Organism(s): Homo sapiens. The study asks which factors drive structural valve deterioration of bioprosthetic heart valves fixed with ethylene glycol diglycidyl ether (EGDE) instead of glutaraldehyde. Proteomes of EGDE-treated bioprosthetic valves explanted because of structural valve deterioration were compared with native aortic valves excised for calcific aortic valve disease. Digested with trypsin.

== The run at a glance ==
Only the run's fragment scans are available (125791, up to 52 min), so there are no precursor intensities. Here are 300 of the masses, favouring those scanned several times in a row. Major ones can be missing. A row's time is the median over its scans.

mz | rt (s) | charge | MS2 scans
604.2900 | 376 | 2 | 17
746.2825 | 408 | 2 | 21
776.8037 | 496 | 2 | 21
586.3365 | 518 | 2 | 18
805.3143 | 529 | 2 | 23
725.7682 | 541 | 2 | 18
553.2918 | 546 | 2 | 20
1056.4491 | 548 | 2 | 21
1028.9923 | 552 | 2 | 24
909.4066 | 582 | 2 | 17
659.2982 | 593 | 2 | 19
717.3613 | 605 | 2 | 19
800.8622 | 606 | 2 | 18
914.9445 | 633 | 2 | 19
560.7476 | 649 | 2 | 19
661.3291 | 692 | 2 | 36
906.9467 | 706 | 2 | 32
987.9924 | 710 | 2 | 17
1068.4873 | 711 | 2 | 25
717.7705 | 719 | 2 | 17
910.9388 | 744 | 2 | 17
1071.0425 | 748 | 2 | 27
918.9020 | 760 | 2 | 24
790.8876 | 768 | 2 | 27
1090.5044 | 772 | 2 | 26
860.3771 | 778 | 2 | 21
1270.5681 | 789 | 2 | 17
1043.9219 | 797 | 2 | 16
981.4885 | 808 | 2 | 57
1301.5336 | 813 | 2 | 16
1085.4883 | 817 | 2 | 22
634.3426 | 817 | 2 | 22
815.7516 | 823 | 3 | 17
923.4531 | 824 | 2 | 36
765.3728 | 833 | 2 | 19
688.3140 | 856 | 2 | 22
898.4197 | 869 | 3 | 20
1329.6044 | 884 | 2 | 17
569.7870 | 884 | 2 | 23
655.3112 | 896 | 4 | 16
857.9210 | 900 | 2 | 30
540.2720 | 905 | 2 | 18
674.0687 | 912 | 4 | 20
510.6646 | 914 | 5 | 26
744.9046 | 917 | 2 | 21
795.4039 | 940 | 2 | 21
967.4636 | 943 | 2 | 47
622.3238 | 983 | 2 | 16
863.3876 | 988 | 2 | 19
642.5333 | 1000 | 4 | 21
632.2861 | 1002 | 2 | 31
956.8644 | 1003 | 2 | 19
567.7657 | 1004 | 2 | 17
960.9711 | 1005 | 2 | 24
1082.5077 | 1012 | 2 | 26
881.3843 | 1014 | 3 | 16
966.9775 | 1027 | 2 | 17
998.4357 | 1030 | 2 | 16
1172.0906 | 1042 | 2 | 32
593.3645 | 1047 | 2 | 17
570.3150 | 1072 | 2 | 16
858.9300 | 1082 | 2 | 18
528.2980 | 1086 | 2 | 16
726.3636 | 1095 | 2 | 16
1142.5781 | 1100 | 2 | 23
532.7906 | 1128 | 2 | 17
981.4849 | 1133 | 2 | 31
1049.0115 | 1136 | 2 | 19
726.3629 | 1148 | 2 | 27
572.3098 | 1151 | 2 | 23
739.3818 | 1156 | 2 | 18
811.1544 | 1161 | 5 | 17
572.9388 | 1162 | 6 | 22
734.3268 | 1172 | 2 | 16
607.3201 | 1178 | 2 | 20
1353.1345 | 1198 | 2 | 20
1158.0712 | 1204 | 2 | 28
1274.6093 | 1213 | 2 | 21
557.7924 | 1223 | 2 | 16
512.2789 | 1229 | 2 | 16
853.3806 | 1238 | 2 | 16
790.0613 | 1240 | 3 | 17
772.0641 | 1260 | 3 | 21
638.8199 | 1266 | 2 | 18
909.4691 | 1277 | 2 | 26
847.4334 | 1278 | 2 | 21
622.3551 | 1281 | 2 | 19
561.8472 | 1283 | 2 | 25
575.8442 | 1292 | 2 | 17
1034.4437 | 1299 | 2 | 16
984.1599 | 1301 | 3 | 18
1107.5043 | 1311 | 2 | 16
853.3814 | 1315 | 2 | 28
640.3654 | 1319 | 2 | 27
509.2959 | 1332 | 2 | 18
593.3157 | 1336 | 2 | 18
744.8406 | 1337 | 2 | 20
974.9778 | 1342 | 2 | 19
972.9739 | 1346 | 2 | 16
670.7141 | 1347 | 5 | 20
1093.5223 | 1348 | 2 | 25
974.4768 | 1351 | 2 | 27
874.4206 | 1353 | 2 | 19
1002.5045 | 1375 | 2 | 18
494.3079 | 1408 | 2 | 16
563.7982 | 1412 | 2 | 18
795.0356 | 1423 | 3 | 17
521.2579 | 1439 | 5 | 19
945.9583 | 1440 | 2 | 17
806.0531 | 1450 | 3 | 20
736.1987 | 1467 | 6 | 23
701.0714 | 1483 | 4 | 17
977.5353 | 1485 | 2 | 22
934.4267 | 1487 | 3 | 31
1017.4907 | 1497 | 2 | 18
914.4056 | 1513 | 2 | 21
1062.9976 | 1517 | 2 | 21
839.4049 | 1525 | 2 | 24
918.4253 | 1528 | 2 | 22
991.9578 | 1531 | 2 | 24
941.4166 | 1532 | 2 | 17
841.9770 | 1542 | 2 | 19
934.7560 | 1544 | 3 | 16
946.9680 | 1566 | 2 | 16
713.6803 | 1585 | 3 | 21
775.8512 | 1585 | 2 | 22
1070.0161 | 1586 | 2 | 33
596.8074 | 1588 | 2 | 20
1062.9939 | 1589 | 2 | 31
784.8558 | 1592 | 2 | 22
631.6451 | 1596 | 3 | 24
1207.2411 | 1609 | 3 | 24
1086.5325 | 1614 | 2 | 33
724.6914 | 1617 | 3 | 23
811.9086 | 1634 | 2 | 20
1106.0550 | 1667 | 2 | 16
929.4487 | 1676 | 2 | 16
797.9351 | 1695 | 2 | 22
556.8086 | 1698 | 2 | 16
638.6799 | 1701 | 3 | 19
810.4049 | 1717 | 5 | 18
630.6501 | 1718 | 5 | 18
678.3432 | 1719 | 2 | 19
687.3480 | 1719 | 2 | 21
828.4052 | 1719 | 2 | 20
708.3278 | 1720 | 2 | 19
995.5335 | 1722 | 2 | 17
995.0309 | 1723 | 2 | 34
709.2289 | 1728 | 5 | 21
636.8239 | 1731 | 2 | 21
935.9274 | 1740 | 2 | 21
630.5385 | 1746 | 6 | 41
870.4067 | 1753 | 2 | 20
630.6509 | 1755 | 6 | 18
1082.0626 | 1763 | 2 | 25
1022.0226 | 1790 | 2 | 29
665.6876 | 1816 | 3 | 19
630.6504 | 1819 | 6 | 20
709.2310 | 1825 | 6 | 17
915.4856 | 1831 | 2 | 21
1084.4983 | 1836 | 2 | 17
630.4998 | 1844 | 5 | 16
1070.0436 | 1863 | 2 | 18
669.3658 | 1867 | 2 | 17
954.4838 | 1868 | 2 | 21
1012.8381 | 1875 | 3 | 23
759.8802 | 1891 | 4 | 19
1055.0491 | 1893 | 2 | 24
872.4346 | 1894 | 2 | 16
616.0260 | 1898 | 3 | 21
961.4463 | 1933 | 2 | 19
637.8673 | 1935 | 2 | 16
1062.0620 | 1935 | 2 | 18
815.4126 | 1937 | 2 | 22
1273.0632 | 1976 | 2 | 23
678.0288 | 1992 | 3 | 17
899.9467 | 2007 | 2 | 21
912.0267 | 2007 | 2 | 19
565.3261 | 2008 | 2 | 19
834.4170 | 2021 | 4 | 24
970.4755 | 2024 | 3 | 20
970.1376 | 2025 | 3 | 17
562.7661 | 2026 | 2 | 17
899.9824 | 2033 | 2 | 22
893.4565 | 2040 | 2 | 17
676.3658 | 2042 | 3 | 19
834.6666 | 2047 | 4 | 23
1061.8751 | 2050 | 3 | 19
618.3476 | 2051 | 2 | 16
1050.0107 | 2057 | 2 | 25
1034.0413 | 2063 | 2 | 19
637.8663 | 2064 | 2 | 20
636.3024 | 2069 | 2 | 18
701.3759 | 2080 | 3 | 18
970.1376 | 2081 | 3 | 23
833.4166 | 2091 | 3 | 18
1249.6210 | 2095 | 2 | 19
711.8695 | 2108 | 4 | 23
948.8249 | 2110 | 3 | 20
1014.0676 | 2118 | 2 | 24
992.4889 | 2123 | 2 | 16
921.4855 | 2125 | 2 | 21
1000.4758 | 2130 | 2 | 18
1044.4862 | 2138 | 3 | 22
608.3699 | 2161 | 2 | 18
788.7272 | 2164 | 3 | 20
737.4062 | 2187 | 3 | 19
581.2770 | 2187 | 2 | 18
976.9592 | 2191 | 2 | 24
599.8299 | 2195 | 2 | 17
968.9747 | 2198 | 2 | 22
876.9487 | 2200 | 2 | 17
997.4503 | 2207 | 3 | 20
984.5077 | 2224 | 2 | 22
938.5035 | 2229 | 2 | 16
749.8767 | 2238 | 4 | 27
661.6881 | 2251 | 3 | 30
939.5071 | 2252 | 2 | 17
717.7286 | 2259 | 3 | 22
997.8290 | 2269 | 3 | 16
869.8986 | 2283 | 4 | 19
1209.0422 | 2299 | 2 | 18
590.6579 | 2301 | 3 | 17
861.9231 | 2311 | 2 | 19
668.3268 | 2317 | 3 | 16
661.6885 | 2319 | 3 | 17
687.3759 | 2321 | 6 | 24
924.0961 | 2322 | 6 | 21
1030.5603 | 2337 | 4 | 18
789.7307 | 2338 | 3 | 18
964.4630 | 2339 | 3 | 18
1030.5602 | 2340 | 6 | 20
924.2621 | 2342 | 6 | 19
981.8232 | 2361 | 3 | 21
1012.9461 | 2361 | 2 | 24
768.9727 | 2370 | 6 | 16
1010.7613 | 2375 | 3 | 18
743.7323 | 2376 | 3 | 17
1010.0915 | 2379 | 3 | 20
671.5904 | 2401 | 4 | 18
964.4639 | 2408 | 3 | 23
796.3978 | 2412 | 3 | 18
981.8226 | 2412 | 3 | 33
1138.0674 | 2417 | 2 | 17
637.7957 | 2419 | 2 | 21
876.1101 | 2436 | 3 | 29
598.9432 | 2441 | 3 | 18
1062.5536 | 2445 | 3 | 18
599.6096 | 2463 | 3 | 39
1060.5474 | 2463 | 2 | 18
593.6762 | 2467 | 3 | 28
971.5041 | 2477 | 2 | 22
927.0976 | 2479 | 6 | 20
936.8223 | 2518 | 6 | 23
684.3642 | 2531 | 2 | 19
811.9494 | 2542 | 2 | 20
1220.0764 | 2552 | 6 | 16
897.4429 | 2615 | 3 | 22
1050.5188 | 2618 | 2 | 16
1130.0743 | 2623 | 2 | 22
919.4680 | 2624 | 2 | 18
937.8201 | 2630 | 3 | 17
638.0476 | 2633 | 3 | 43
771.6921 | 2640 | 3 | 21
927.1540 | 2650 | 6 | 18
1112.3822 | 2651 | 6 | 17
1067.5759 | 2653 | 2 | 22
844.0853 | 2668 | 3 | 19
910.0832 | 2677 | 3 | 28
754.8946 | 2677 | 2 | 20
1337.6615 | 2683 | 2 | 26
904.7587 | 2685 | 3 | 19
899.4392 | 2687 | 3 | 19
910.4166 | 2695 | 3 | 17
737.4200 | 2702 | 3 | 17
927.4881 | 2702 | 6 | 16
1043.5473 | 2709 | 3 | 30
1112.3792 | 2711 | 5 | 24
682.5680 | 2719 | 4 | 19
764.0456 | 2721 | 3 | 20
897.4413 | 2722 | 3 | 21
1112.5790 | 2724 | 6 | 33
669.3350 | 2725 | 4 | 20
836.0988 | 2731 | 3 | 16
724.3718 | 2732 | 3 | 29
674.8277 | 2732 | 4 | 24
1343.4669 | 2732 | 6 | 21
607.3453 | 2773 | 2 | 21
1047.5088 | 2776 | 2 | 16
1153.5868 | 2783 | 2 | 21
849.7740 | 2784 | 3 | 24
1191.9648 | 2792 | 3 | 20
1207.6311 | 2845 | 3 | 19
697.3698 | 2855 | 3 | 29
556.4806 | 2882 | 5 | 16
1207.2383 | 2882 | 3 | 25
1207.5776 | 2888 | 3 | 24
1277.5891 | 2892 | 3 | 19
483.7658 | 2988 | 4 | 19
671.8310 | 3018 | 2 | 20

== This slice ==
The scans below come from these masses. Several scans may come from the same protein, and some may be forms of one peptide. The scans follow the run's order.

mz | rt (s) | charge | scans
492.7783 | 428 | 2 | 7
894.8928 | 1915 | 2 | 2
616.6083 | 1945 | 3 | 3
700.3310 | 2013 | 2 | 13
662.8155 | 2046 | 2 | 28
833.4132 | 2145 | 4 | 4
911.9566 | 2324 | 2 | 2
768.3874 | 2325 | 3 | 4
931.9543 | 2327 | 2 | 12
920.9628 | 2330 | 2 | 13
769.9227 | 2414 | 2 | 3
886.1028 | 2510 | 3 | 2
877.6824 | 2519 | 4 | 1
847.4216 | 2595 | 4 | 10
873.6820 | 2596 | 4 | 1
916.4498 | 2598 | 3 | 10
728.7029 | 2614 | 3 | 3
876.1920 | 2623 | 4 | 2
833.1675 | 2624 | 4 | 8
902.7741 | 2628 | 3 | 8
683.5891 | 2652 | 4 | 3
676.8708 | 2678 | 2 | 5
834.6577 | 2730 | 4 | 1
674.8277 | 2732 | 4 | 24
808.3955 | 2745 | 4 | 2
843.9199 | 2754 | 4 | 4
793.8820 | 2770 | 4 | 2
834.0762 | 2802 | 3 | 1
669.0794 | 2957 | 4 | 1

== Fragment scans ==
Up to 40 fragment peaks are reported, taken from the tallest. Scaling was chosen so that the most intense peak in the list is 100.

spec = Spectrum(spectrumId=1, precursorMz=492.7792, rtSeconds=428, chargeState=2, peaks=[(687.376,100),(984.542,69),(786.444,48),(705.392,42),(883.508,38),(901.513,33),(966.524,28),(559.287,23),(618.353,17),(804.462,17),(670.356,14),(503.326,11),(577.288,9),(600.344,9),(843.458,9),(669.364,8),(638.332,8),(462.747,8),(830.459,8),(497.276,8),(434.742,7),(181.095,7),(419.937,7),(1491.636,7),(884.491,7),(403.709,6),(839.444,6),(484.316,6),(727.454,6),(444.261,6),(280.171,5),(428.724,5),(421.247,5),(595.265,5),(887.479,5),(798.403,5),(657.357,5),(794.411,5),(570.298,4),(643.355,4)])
Marked peaks: 503.33: y4 | 618.35: y5 | 705.39: y6 | 804.46: y7 | 901.51: y8 | 181.10: b2 | 280.17: b3 | 638.33: b6 | 600.34: y5-18 | 687.38: y6-18 | 786.44: y7-18 | 883.51: y8-18 | 884.49: y8-17
Rank 1: T[-18.0106]PVSDRVTK
ID confidence: favoured, 75%
Next best: TPVS[-18.0106]DRVTK (outside chance, 10%)

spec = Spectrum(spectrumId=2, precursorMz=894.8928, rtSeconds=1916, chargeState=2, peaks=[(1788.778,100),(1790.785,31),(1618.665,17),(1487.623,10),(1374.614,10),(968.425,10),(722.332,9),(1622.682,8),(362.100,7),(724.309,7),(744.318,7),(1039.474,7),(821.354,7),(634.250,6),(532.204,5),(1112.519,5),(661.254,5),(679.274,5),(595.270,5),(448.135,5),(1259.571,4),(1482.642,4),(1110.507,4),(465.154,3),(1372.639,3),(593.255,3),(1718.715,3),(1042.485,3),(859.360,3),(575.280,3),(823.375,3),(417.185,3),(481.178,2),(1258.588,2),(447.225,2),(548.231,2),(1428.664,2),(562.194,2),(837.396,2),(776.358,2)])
Marked peaks: 595.27: y4 | 724.31: y5 | 823.38: y6 | 1112.52: y9 | 1259.57: y10 | 1374.61: y11 | 1618.67: y13 | 859.36: y14^2 | 1482.64: b13 | 1788.78: precursor
Rank 1: AVM[+15.9949]D[-18.0106]DFAAFVEKC[+57.0215]C[+57.0215]K
ID confidence: probable, 85%
Next best: -

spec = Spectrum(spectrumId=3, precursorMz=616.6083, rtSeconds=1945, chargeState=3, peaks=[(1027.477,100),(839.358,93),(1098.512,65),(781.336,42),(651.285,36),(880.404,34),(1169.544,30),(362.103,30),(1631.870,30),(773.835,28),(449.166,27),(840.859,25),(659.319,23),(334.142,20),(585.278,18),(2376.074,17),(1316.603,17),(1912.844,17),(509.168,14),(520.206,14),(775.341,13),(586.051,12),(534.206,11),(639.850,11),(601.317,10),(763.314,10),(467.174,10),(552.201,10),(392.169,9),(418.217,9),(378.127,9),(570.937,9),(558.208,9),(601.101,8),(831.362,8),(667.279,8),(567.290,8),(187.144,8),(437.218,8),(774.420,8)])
Marked peaks: 467.17: y3 | 781.34: y5 | 880.40: y6 | 1027.48: y7 | 1098.51: y8 | 1169.54: y9 | 585.28: y9^2 | 1316.60: y10 | 773.84: y12^2 | 839.36: y13^2 | 449.17: y3-18 | 763.31: y5-18 | 334.14: internal DFA | 362.10: internal MDD | 437.22: internal FAAF | 509.17: internal MDDF
Rank 1: AVMDDFAAFVEK[+57.0215]C[+57.0215]C[+57.0215]K
ID confidence: uncertain, 45%
Next best: AVMDDFAAFVE[+57.0215]KC[+57.0215]C[+57.0215]K (outside chance, 30%)

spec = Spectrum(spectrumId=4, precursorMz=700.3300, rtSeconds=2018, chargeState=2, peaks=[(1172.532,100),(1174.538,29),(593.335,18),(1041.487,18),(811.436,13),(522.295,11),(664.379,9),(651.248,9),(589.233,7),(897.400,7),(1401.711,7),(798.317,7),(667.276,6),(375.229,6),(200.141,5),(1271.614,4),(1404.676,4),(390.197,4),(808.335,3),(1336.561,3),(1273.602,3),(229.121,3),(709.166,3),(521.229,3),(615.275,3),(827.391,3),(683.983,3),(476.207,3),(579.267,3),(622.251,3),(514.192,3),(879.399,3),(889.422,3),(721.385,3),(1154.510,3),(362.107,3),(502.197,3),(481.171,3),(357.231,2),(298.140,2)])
Marked peaks: 375.23: y3 | 522.30: y4 | 593.34: y5 | 664.38: y6 | 811.44: y7 | 1041.49: y9 | 1172.53: y10 | 1271.61: y11 | 589.23: b5 | 1154.51: y10-18 | 200.14: a2 | 229.12: internal VE | 362.11: internal MDD
Rank 1: [+57.0215]-AVMDDFAAFVEK
ID confidence: favoured, 75%
Next best: -

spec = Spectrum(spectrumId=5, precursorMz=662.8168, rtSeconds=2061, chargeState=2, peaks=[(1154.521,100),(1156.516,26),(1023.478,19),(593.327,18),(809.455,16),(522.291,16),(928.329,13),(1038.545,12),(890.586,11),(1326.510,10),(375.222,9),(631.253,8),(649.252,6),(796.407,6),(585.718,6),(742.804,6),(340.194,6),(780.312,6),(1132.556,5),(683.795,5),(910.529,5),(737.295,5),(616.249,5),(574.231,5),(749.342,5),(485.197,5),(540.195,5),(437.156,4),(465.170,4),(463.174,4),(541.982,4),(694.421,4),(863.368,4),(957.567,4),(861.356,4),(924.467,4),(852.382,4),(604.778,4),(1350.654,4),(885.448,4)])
Marked peaks: 375.22: y3 | 522.29: y4 | 593.33: y5 | 1023.48: y9 | 1154.52: y10
Rank 1: AVMD[-18.0106]DFAAFVEK
ID confidence: outside chance, 20%
Next best: AVMDD[-18.0106]FAAFVEK (outside chance, 20%)

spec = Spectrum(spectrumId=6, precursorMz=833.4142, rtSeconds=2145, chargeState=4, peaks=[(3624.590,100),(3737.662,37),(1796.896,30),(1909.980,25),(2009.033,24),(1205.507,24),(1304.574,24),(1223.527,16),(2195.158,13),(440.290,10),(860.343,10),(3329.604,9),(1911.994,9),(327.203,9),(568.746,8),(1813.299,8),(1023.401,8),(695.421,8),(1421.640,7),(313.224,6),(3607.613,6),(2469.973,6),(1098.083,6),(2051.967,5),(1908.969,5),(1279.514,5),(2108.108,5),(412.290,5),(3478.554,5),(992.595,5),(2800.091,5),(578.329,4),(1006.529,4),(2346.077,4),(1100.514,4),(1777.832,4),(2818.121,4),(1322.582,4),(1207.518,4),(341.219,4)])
Marked peaks: 1796.90: y15 | 1909.98: y16 | 2009.03: y17 | 2108.11: y18 | 2195.16: y19 | 1098.08: y19^2 | 860.34: b7 | 1023.40: b8 | 568.75: b9^2 | 1223.53: b10 | 1322.58: b11 | 1421.64: b12 | 1777.83: b15 | 1205.51: b10-18 | 1304.57: b11-18 | 327.20: internal KTP
Rank 1: RMPC[+57.0215]AEDYLSVVLN[+0.9840]QLC[+57.0215]VLHEKTPVSDR
ID confidence: uncertain, 60%
Next best: RMPC[+57.0215]AEDYLSVVLNQ[+0.9840]LC[+57.0215]VLHEKTPVSDR (outside chance, 25%)

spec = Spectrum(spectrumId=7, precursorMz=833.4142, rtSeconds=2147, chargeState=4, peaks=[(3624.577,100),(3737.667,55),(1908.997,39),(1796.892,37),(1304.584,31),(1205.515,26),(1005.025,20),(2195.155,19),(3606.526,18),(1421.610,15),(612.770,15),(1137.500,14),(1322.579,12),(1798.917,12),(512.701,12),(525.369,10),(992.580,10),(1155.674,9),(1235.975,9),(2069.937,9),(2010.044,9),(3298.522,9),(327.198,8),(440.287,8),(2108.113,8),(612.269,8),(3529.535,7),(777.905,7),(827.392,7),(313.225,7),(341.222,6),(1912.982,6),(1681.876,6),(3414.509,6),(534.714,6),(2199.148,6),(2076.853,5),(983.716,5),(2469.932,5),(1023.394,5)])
Marked peaks: 1681.88: y14 | 1796.89: y15 | 1005.03: y17^2 | 2108.11: y18 | 2195.16: y19 | 1023.39: b8 | 612.27: b10^2 | 1322.58: b11 | 1205.52: b10-18 | 1304.58: b11-18
Rank 1: RMPC[+57.0215]AEDYLSVVLN[+0.9840]QLC[+57.0215]VLHEKTPVSDR
ID confidence: outside chance, 30%
Next best: RMPC[+57.0215]AEDYLSVVLNQ[+0.9840]LC[+57.0215]VLHEKTPVSDR (outside chance, 5%)

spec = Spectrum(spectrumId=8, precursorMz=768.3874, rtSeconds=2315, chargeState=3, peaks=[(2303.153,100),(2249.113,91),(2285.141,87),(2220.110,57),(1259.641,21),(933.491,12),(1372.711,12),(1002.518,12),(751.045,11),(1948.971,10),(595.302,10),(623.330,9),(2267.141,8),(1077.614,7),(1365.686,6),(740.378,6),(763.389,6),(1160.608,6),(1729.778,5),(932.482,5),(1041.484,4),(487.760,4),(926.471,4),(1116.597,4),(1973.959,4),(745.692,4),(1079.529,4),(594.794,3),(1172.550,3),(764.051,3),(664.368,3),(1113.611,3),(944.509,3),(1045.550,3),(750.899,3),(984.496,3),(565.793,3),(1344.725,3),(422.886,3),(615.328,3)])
Marked peaks: 664.37: y6 | 926.47: y8 | 1041.48: y9 | 1172.55: y10 | 944.51: b7-17 | 1113.61: b9-18 | 623.33: b10-17^2 | 2303.15: precursor
Rank 1: ATK[+162.0528]EQLKAVMDDFAAFVEK
ID confidence: outside chance, 20%
Next best: ATKEQLK[+162.0528]AVMDDFAAFVEK (outside chance, 10%)

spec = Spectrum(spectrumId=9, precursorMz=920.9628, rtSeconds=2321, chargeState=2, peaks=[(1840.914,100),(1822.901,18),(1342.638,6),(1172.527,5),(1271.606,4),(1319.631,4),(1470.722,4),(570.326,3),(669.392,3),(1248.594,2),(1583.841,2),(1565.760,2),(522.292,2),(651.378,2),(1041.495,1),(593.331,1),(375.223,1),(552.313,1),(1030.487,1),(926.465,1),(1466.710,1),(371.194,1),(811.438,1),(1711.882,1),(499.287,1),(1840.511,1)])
Marked peaks: 375.22: y3 | 522.29: y4 | 593.33: y5 | 811.44: y7 | 926.47: y8 | 1041.50: y9 | 1172.53: y10 | 1271.61: y11 | 1342.64: y12 | 1470.72: y13 | 1583.84: y14 | 1711.88: y15 | 371.19: b3 | 499.29: b4 | 570.33: b5 | 669.39: b6 | 1030.49: b9 | 1248.59: b11 | 1319.63: b12 | 1466.71: b13 | 1565.76: b14 | 552.31: b5-18 | 651.38: b6-18 | 1840.91: precursor
Rank 1: EQLKAVMDDFAAFVEK
ID confidence: secure, 99%
Next best: -

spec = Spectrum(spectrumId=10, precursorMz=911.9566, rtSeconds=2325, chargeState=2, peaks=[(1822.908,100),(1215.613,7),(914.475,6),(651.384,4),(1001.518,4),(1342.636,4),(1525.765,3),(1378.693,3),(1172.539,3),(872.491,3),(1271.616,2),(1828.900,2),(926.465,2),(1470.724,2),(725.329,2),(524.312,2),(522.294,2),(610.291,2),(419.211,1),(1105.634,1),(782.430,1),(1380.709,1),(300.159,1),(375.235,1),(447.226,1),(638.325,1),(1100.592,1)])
Marked peaks: 522.29: y4 | 926.47: y8 | 1172.54: y10 | 1271.62: y11 | 1342.64: y12 | 1470.72: y13 | 651.38: b6 | 782.43: b7 | 1822.91: precursor
Rank 1: [-18.0106]-EQLKAVMDDFAAFVEK
ID confidence: outside chance, 35%
Next best: -

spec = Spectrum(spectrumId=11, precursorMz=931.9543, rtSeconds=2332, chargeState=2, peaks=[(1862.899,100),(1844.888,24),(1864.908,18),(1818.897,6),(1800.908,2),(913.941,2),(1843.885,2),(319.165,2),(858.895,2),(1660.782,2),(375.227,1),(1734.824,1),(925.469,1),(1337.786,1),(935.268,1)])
Marked peaks: 375.23: y3 | 858.90: b15^2 | 1862.90: precursor
Rank 1: EQLKAVMDDFAAFVEK + a sodium ion in place of a proton (+21.982 Da) (site open)
ID confidence: uncertain, 40%
Next best: -

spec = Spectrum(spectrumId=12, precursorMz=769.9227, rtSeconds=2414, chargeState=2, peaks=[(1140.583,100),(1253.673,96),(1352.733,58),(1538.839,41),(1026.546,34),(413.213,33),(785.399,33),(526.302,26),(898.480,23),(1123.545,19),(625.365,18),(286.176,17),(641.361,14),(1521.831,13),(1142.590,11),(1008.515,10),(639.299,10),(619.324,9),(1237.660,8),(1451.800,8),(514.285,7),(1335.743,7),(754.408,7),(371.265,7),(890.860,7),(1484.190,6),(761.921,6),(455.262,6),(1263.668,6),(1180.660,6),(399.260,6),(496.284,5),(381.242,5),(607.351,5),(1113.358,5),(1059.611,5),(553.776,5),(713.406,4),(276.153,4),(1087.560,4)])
Marked peaks: 276.15: y2 | 413.21: y3 | 526.30: y4 | 625.37: y5 | 785.40: y6 | 898.48: y7 | 1026.55: y8 | 1140.58: y9 | 1253.67: y10 | 1352.73: y11 | 1451.80: y12 | 286.18: b3 | 399.26: b4 | 641.36: b6 | 607.35: y5-18 | 1123.55: y9-17 | 371.27: a4 | 1538.84: precursor | 455.26: internal VLNQ
Rank 1: SVVLNQLC[+57.0215]VLHEK
ID confidence: secure, 99%
Next best: -

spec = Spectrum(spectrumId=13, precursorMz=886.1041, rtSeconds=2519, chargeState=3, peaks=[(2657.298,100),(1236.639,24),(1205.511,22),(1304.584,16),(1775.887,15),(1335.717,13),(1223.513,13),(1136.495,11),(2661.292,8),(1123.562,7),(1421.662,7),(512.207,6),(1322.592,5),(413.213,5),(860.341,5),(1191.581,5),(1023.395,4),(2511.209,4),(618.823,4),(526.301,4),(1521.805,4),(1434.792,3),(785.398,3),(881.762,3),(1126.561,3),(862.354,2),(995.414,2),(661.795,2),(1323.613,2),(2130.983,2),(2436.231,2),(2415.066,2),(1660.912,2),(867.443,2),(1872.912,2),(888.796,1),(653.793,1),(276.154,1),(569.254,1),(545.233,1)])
Marked peaks: no assignments
Rank 1: not identified

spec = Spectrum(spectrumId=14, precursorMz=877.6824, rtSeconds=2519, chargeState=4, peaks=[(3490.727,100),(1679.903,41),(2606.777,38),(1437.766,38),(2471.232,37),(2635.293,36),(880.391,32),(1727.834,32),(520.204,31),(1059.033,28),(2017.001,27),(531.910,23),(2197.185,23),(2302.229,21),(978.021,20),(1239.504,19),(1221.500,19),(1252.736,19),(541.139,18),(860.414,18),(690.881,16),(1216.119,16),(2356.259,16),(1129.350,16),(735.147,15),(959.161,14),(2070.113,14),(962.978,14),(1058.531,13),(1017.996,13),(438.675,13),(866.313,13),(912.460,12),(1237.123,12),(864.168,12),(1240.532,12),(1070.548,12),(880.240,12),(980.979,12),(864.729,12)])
Marked peaks: no assignments
Rank 1: no confident match

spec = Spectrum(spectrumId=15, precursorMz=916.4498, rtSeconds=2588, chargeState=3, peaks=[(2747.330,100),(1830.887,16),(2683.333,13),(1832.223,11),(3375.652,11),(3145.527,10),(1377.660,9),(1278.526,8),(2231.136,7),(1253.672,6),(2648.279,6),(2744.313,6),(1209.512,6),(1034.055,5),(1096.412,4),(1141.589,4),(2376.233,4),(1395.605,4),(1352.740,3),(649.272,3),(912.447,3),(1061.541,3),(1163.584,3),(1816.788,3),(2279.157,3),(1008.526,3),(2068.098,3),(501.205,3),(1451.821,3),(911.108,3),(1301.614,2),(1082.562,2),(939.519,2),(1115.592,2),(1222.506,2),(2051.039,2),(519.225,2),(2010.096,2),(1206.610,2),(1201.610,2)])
Marked peaks: 1253.67: y10 | 1352.74: y11 | 1451.82: y12 | 1096.41: b8 | 1209.51: b9 | 1395.61: b11 | 1008.53: y8-18 | 1278.53: b10-18 | 2747.33: precursor
Rank 1: [+57.0215]-RM[+15.9949]PC[+57.0215]AEDYLSVVLNQLC[+57.0215]VLHEK
ID confidence: outside chance, 20%
Next best: RM[+15.9949]PC[+57.0215]AE[+57.0215]DYLSVVLNQLC[+57.0215]VLHEK (outside chance, 5%); RM[+15.9949]PC[+57.0215]AED[+57.0215]YLSVVLNQLC[+57.0215]VLHEK (outside chance, 5%)

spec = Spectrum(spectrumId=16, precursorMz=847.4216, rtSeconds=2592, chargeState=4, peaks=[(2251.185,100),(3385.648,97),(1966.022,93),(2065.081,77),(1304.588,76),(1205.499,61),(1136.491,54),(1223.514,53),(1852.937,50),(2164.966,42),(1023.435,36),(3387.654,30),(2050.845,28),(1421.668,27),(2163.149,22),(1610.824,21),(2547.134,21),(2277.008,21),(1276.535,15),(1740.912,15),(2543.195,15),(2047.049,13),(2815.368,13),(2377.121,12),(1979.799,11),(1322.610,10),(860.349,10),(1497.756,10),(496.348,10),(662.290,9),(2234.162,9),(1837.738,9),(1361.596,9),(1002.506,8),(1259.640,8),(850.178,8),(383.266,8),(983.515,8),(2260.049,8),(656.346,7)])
Marked peaks: 1497.76: y12 | 1610.82: y13 | 1852.94: y15 | 1966.02: y16 | 983.52: y16^2 | 2065.08: y17 | 2251.19: y19 | 860.35: b7 | 1136.49: b9 | 1223.51: b10 | 1322.61: b11 | 1421.67: b12 | 656.35: y6-18 | 2047.05: y17-18 | 2234.16: y19-17 | 1205.50: b10-18 | 1304.59: b11-18
Rank 1: RMPC[+57.0215]AEDYLSVVLNQLC[+57.0215]VLH[+57.0215]EKTPVSDR
ID confidence: outside chance, 15%
Next best: RMPC[+57.0215]AEDYLSVVLNQLC[+57.0215]VLHEK[+57.0215]TPVSDR (outside chance, 10%); RMPC[+57.0215]AEDYLSVVLNQLC[+57.0215]VLHE[+57.0215]KTPVSDR (outside chance, 5%)

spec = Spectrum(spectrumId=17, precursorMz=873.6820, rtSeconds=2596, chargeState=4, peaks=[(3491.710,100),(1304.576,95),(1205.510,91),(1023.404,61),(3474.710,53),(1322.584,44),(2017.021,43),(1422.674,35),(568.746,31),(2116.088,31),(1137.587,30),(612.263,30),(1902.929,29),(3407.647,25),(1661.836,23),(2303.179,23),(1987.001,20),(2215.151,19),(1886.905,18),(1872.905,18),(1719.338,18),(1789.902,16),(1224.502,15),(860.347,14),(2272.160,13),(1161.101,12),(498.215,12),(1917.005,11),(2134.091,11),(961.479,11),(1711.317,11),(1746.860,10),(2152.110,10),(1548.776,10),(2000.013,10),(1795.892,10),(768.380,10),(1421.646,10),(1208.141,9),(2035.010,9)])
Marked peaks: no assignments
Rank 1: unidentified

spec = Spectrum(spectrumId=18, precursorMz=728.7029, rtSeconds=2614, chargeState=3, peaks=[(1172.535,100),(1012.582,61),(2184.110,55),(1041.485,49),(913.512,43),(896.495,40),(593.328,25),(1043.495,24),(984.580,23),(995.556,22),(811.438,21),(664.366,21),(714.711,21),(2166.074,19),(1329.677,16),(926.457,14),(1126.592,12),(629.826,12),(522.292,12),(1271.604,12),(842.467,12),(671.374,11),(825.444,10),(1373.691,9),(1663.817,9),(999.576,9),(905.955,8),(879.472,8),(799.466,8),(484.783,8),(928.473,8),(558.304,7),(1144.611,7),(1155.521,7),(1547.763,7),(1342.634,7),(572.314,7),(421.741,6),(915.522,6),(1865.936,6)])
Against scan 9, this peptide measures about 343.18 Da heavier. The peaks in common include that scan's y4, y5, y7, y8, y9, y10, y11 and y12. Shifted by that mass: scan 9's b4 to 842.47 (b7 here), b5 to 913.51 (b8 here), b6 to 1012.58 (b9 here), b9 to 1373.69 (b12 here).
Marked peaks: 522.29: y4 | 593.33: y5 | 664.37: y6 | 811.44: y7 | 926.46: y8 | 1041.49: y9 | 1172.54: y10 | 1271.60: y11 | 1342.63: y12 | 671.37: b6 | 842.47: b7 | 421.74: b7^2 | 913.51: b8 | 1012.58: b9 | 572.31: b10^2 | 629.83: b11^2 | 1373.69: b12 | 1155.52: y10-17 | 1865.94: y16-18 | 825.44: b7-17 | 896.50: b8-17 | 995.56: b9-17 | 1126.59: b10-17 | 984.58: a9 | 2184.11: precursor
Rank 1: ATKEQLK[+43.0058]AVMDDFAAFVEK
ID confidence: probable, 90%
Next best: -

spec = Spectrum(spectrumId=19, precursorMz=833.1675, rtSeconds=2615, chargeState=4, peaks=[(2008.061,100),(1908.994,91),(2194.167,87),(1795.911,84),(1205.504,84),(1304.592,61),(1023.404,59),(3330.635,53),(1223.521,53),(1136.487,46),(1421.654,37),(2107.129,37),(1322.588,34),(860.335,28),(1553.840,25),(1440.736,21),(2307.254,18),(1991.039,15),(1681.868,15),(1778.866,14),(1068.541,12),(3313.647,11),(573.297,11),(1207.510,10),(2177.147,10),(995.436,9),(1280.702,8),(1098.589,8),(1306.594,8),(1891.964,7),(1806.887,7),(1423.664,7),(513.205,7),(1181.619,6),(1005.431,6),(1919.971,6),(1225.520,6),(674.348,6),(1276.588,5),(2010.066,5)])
Marked peaks: 573.30: y5 | 674.35: y6 | 1068.54: y9 | 1181.62: y10 | 1280.70: y11 | 1440.74: y12 | 1681.87: y14 | 1795.91: y15 | 1908.99: y16 | 2008.06: y17 | 2107.13: y18 | 2194.17: y19 | 2307.25: y20 | 860.34: b7 | 1023.40: b8 | 1136.49: b9 | 1223.52: b10 | 1322.59: b11 | 1421.65: b12 | 1778.87: y15-17 | 1891.96: y16-17 | 1991.04: y17-17 | 2177.15: y19-17 | 1205.50: b10-18 | 1304.59: b11-18
Rank 1: RMPC[+57.0215]AEDYLSVVLNQLC[+57.0215]VLHEKTPVSDR
ID confidence: secure, 99%
Next best: -

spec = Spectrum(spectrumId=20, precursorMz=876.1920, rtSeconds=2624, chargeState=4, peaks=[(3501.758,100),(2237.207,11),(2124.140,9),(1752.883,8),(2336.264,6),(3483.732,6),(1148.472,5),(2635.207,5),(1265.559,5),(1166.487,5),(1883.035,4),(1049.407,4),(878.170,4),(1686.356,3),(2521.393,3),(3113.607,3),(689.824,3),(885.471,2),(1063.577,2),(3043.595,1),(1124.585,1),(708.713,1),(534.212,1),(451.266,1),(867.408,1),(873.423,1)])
Marked peaks: 451.27: y8^2 | 2124.14: y18 | 708.71: y18^3 | 2237.21: y19 | 2336.26: y20 | 3113.61: y27 | 1166.49: b10 | 1265.56: b11 | 1049.41: b9-18 | 1148.47: b10-18 | 3501.76: precursor
Rank 1: MPC[+57.0215]AEDYLSVVLNQLC[+57.0215]VLHEKTPVSDRVTK
ID confidence: uncertain, 60%
Next best: -

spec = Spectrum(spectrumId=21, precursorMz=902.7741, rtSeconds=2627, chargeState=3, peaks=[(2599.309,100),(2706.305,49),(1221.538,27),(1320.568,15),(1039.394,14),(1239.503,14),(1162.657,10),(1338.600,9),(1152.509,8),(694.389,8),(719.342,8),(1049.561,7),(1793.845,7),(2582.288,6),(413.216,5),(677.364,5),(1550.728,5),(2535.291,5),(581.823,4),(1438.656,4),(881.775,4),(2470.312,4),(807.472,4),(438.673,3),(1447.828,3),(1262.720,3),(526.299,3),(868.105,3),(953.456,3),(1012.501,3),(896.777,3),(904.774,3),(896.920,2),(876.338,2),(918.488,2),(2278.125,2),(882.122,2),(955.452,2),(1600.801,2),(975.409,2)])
Marked peaks: no assignments
Rank 1: not identified

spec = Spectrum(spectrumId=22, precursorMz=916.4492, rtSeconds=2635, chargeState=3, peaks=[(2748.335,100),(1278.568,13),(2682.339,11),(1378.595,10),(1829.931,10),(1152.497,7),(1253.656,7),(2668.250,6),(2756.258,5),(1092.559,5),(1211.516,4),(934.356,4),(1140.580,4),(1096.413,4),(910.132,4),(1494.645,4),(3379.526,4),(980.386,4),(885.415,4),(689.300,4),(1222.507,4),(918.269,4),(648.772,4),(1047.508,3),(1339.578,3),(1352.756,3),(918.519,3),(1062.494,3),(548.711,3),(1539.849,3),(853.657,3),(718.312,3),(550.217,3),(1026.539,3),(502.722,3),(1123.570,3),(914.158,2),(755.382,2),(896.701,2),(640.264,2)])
Marked peaks: 1026.54: y8 | 1140.58: y9 | 1253.66: y10 | 1352.76: y11 | 1096.41: b8 | 548.71: b8^2 | 648.77: b10^2 | 1494.65: b12 | 1123.57: y9-17 | 640.26: b10-17^2 | 1378.60: b11-17 | 689.30: b11-18^2
Rank 1: [+57.0215]-RM[+15.9949]PC[+57.0215]AEDYLSVVLNQLC[+57.0215]VLHEK
ID confidence: outside chance, 15%
Next best: [+57.0215]-RMP[+15.9949]C[+57.0215]AEDYLSVVLNQLC[+57.0215]VLHEK (outside chance, 10%); RM[+15.9949]PC[+57.0215]AE[+57.0215]DYLSVVLNQLC[+57.0215]VLHEK (outside chance, 5%); RM[+15.9949]PC[+57.0215]AED[+57.0215]YLSVVLNQLC[+57.0215]VLHEK (outside chance, 5%)

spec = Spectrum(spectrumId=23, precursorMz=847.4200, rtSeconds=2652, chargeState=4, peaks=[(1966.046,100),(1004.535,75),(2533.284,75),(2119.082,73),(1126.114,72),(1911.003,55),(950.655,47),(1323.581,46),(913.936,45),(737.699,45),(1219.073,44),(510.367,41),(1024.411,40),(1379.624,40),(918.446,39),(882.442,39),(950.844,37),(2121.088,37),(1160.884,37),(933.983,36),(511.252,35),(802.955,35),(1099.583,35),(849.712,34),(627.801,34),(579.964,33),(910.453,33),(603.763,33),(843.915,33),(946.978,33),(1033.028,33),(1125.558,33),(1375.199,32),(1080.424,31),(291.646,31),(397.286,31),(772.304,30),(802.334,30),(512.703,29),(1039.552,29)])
Marked peaks: 1004.54: y17^2 | 802.33: b6 | 1080.42: b8 | 1379.62: b11
Rank 1: [+57.0215]-RMPC[+57.0215]AEDYLSVVLNQLC[+57.0215]VLHEKTPVSDR
ID confidence: outside chance, 20%
Next best: RMPC[+57.0215]AE[+57.0215]DYLSVVLNQLC[+57.0215]VLHEKTPVSDR (outside chance, 10%); RM[+57.0215]PC[+57.0215]AEDYLSVVLNQLC[+57.0215]VLHEKTPVSDR (outside chance, 5%)

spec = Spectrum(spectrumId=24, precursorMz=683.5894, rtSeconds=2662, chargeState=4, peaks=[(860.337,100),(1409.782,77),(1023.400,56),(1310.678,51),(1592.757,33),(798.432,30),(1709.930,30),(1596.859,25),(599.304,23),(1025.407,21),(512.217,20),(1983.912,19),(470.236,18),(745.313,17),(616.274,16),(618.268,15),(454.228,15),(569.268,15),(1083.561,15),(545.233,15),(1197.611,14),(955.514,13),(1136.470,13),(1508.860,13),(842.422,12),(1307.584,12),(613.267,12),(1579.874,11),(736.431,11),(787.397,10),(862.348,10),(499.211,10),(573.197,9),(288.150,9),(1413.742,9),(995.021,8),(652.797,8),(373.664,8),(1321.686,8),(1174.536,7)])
Marked peaks: 470.24: y3 | 842.42: y6 | 955.51: y7 | 1083.56: y8 | 1197.61: y9 | 599.30: y9^2 | 1310.68: y10 | 1409.78: y11 | 798.43: y13^2 | 288.15: b2 | 545.23: b4 | 616.27: b5 | 745.31: b6 | 860.34: b7 | 1023.40: b8 | 1136.47: b9 | 652.80: b11-18^2 | 573.20: internal PC[+57.0215]AED
Rank 1: RMPC[+57.0215]AEDYLSVVLNQLC[+57.0215]VLH[+57.0215]EK
ID confidence: uncertain, 45%
Next best: RMPC[+57.0215]AEDYLSVVLNQLC[+57.0215]VLHE[+57.0215]K (outside chance, 25%)

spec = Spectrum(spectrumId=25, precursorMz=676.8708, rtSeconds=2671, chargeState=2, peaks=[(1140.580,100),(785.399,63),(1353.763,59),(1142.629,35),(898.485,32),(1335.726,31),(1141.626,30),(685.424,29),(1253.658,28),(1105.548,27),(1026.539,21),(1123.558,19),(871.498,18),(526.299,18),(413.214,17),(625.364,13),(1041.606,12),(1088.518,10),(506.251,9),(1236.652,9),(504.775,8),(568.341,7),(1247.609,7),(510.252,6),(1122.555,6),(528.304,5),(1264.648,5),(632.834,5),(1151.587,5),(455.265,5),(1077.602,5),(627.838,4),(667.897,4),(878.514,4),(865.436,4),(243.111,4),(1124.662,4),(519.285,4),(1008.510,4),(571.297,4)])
Relative to scan 12, this peptide measures about 186.10 Da lighter. Recurring here: that scan's y3, y4, y5, y6, y7, y8, y9 and y10. Moved by the same mass: that scan's b6 to 455.27 (b4 here).
Marked peaks: 413.21: y3 | 526.30: y4 | 625.36: y5 | 785.40: y6 | 898.49: y7 | 1026.54: y8 | 1140.58: y9 | 1253.66: y10 | 455.27: b4 | 568.34: b5 | 1077.60: b9 | 1008.51: y8-18 | 504.78: y8-18^2 | 1122.56: y9-18 | 1123.56: y9-17 | 1236.65: y10-17 | 243.11: internal NQ | 510.25: internal C[+57.0215]VLH
Rank 1: VLNQLC[+57.0215]VLHEK
ID confidence: secure, 99%
Next best: -

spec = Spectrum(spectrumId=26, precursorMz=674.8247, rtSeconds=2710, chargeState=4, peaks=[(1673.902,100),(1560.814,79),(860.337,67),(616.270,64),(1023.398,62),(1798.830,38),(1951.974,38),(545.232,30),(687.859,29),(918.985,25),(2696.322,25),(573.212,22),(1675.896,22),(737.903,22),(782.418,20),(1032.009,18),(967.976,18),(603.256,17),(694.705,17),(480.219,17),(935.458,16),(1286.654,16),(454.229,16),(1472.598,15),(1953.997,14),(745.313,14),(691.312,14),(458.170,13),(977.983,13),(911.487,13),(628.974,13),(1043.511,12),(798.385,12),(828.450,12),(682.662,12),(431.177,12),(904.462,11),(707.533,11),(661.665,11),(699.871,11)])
Marked peaks: 687.86: y11^2 | 1560.81: y13 | 1673.90: y14 | 918.99: y15^2 | 1951.97: y16 | 545.23: b4 | 616.27: b5 | 745.31: b6 | 860.34: b7 | 1023.40: b8 | 828.45: y14-18^2 | 967.98: y16-17^2 | 1032.01: y17-18^2 | 603.26: b10-18^2 | 458.17: internal PC[+57.0215]AE
Rank 1: RMPC[+57.0215]AEDYLSVVLNQLC[+57.0215]VLHEK with a sodium ion in place of a proton (+21.982 Da); the site is not settled
ID confidence: uncertain, 40%
Next best: -

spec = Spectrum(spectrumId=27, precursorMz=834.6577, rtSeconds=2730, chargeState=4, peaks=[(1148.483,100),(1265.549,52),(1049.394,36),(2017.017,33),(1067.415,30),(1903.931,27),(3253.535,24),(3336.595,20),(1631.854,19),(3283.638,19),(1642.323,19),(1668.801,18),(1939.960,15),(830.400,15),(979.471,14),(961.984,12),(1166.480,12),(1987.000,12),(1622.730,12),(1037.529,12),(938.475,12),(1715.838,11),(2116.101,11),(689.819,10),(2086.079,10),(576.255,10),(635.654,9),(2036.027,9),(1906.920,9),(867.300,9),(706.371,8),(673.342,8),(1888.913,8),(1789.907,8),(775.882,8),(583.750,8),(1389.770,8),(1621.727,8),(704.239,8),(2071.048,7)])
Marked peaks: 1715.84: y13 | 979.47: y15^2 | 2071.05: y16 | 704.24: b6 | 867.30: b7 | 1067.42: b9 | 1166.48: b10 | 1265.55: b11 | 1939.96: y15-18 | 1049.39: b9-18 | 1148.48: b10-18 | 830.40: precursor-17^4
Rank 1: MPC[+57.0215]AEDYLSVVLNQLC[+57.0215]VLHEK[+162.0528]TPVSDR
ID confidence: outside chance, 35%
Next best: -

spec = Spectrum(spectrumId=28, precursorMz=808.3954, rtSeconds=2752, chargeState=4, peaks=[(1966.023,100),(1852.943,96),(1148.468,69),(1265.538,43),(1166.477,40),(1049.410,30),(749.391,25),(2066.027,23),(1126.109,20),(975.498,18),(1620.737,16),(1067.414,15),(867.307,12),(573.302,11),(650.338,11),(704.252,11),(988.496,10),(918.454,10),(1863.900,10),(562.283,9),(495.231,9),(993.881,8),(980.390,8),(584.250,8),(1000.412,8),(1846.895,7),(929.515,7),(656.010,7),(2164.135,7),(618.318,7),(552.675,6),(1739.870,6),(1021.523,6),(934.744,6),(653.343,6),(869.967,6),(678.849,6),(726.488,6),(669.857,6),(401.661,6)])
Marked peaks: 573.30: y5 | 988.50: y8 | 749.39: y12^2 | 1852.94: y15 | 618.32: y15^3 | 1966.02: y16 | 656.01: y16^3 | 2164.14: y18 | 1126.11: y19^2 | 867.31: b7 | 980.39: b8 | 1067.41: b9 | 1166.48: b10 | 1265.54: b11 | 1620.74: b14 | 918.45: y15-17^2 | 1049.41: b9-18 | 1148.47: b10-18
Rank 1: MPC[+57.0215]AEDYLSVVLNQLC[+57.0215]VLHEK[+57.0215]TPVSDR
ID confidence: outside chance, 20%
Next best: MPC[+57.0215]AEDYLSVVLNQLC[+57.0215]VLHE[+57.0215]KTPVSDR (outside chance, 10%); MPC[+57.0215]AEDYLSVVLNQLC[+57.0215]VLH[+57.0215]EKTPVSDR (outside chance, 5%)

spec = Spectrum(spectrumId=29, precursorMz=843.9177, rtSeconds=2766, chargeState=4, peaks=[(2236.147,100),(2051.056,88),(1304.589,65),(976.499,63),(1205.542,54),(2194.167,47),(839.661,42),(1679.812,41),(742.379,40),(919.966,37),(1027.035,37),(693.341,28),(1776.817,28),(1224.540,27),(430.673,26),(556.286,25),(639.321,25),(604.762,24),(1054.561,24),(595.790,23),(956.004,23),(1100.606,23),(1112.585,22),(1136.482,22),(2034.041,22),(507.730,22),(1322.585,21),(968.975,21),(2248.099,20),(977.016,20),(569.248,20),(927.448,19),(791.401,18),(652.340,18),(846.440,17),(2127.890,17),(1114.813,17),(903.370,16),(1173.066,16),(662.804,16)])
Marked peaks: no assignments
Rank 1: none found

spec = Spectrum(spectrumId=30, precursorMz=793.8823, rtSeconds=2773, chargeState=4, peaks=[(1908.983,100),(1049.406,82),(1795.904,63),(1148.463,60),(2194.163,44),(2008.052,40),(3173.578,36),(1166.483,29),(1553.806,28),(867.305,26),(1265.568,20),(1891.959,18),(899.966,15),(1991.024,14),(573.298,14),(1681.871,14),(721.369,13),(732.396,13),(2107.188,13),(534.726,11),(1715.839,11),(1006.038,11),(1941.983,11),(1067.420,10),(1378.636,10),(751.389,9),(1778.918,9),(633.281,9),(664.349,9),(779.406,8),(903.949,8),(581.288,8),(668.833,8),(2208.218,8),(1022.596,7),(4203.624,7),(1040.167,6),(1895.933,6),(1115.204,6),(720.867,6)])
Marked peaks: no assignments
Rank 1: unidentified

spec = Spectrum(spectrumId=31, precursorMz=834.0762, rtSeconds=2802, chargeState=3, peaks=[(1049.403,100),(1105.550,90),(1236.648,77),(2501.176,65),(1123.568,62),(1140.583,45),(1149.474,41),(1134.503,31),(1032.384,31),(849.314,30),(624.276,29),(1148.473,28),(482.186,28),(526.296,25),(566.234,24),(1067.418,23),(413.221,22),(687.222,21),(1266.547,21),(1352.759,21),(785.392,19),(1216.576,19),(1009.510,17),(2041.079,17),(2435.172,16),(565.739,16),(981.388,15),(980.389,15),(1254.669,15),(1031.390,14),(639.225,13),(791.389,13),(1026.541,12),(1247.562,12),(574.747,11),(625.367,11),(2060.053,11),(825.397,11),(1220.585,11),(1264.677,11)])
Compared with scan 12, this peptide measures about 961.38 Da heavier. The peaks in common include scan 12's y3, y4, y5, y6, y8, y9 and y11. Shifted by that mass: that scan's b3 to 1247.56 (b11 here).
Marked peaks: 413.22: y3 | 526.30: y4 | 625.37: y5 | 785.39: y6 | 1026.54: y8 | 1140.58: y9 | 1352.76: y11 | 2041.08: y17 | 980.39: b8 | 1049.40: b9 | 1148.47: b10 | 1247.56: b11 | 1009.51: y8-17 | 1123.57: y9-17 | 1236.65: y10-17 | 1031.39: b9-18 | 981.39: b8 13C
Rank 1: MPC[+57.0215]AEDYLS[-18.0106]VVLNQLC[+57.0215]VLHEK
ID confidence: favoured, 70%
Next best: MPC[+57.0215]AE[-18.0106]DYLSVVLNQLC[+57.0215]VLHEK (outside chance, 5%); MPC[+57.0215]AED[-18.0106]YLSVVLNQLC[+57.0215]VLHEK (outside chance, 5%)

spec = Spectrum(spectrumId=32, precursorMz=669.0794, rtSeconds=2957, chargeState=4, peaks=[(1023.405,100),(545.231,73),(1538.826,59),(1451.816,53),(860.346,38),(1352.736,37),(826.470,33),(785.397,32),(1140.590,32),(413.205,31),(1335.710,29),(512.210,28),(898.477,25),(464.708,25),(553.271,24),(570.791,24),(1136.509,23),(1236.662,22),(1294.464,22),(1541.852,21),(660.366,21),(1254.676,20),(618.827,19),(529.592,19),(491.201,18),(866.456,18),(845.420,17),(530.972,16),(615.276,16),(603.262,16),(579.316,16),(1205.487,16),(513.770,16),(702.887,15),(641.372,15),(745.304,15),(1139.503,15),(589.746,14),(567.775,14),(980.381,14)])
Marked peaks: no assignments
Rank 1: no peptide assigned

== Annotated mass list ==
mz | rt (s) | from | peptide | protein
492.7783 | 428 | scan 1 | T[-18.0106]PVSDRVTK (site uncertain) | ALB
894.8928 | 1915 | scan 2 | AVM[+15.9949]D[-18.0106]DFAAFVEKC[+57.0215]C[+57.0215]K | ALB
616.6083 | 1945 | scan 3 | AVMDDFAAFVEK[+57.0215]C[+57.0215]C[+57.0215]K (only a guess) | ALB, if the peptide is right
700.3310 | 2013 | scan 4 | [+57.0215]-AVMDDFAAFVEK (uncertain) | ALB, if the peptide is right
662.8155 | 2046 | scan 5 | AVMD[-18.0106]DFAAFVEK (only a guess) | ALB, if the peptide is right
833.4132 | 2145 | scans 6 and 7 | RMPC[+57.0215]AEDYLSVVLN[+0.9840]QLC[+57.0215]VLHEKTPVSDR (site uncertain) | ALB
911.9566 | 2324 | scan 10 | [-18.0106]-EQLKAVMDDFAAFVEK (only a guess) | ALB, if the peptide is right
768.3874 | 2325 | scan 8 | ATK[+162.0528]EQLKAVMDDFAAFVEK (only a guess) | ALB, if the peptide is right
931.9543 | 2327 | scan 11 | EQLKAVMDDFAAFVEK + a sodium ion in place of a proton (+21.982 Da) (site open) (only a guess) | ALB, if the peptide is right
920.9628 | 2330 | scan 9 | EQLKAVMDDFAAFVEK | ALB
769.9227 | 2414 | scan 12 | SVVLNQLC[+57.0215]VLHEK | ALB
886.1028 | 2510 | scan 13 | unknown | -
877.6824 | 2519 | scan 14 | unknown | -
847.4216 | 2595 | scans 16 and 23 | [+57.0215]-RMPC[+57.0215]AEDYLSVVLNQLC[+57.0215]VLHEKTPVSDR (only a guess) | ALB, if the peptide is right
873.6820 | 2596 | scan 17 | unknown | -
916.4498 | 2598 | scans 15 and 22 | [+57.0215]-RM[+15.9949]PC[+57.0215]AEDYLSVVLNQLC[+57.0215]VLHEK (only a guess) | ALB, if the peptide is right
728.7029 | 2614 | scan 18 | ATKEQLK[+43.0058]AVMDDFAAFVEK | ALB
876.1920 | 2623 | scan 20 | MPC[+57.0215]AEDYLSVVLNQLC[+57.0215]VLHEKTPVSDRVTK (uncertain) | ALB, if the peptide is right
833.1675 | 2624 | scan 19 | RMPC[+57.0215]AEDYLSVVLNQLC[+57.0215]VLHEKTPVSDR | ALB
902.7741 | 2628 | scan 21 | unknown | -
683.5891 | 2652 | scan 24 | RMPC[+57.0215]AEDYLSVVLNQLC[+57.0215]VLH[+57.0215]EK (only a guess) | ALB, if the peptide is right
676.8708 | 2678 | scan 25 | VLNQLC[+57.0215]VLHEK | ALB
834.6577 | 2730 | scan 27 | MPC[+57.0215]AEDYLSVVLNQLC[+57.0215]VLHEK[+162.0528]TPVSDR (only a guess) | ALB, if the peptide is right
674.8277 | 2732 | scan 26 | RMPC[+57.0215]AEDYLSVVLNQLC[+57.0215]VLHEK plus a sodium ion in place of a proton (+21.982 Da), site not determined (only a guess) | ALB, if the peptide is right
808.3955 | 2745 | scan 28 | MPC[+57.0215]AEDYLSVVLNQLC[+57.0215]VLHEK[+57.0215]TPVSDR (only a guess) | ALB, if the peptide is right
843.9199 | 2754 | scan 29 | unknown | -
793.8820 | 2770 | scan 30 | unknown | -
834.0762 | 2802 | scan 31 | MPC[+57.0215]AEDYLS[-18.0106]VVLNQLC[+57.0215]VLHEK (site uncertain) | ALB
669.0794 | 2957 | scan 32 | unknown | -

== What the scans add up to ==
- Scans 1, 2, 6, 9, 12, 18, 19, 25 and 31: 8 peptides of Albumin (ALB, P02768). These scans cover residues 469-499 and 563-584 of its 609 residues. Scans 3, 4, 5, 7, 8, 10, 11, 15, 16, 20, 22, 23, 24, 26, 27 and 28 may belong here too.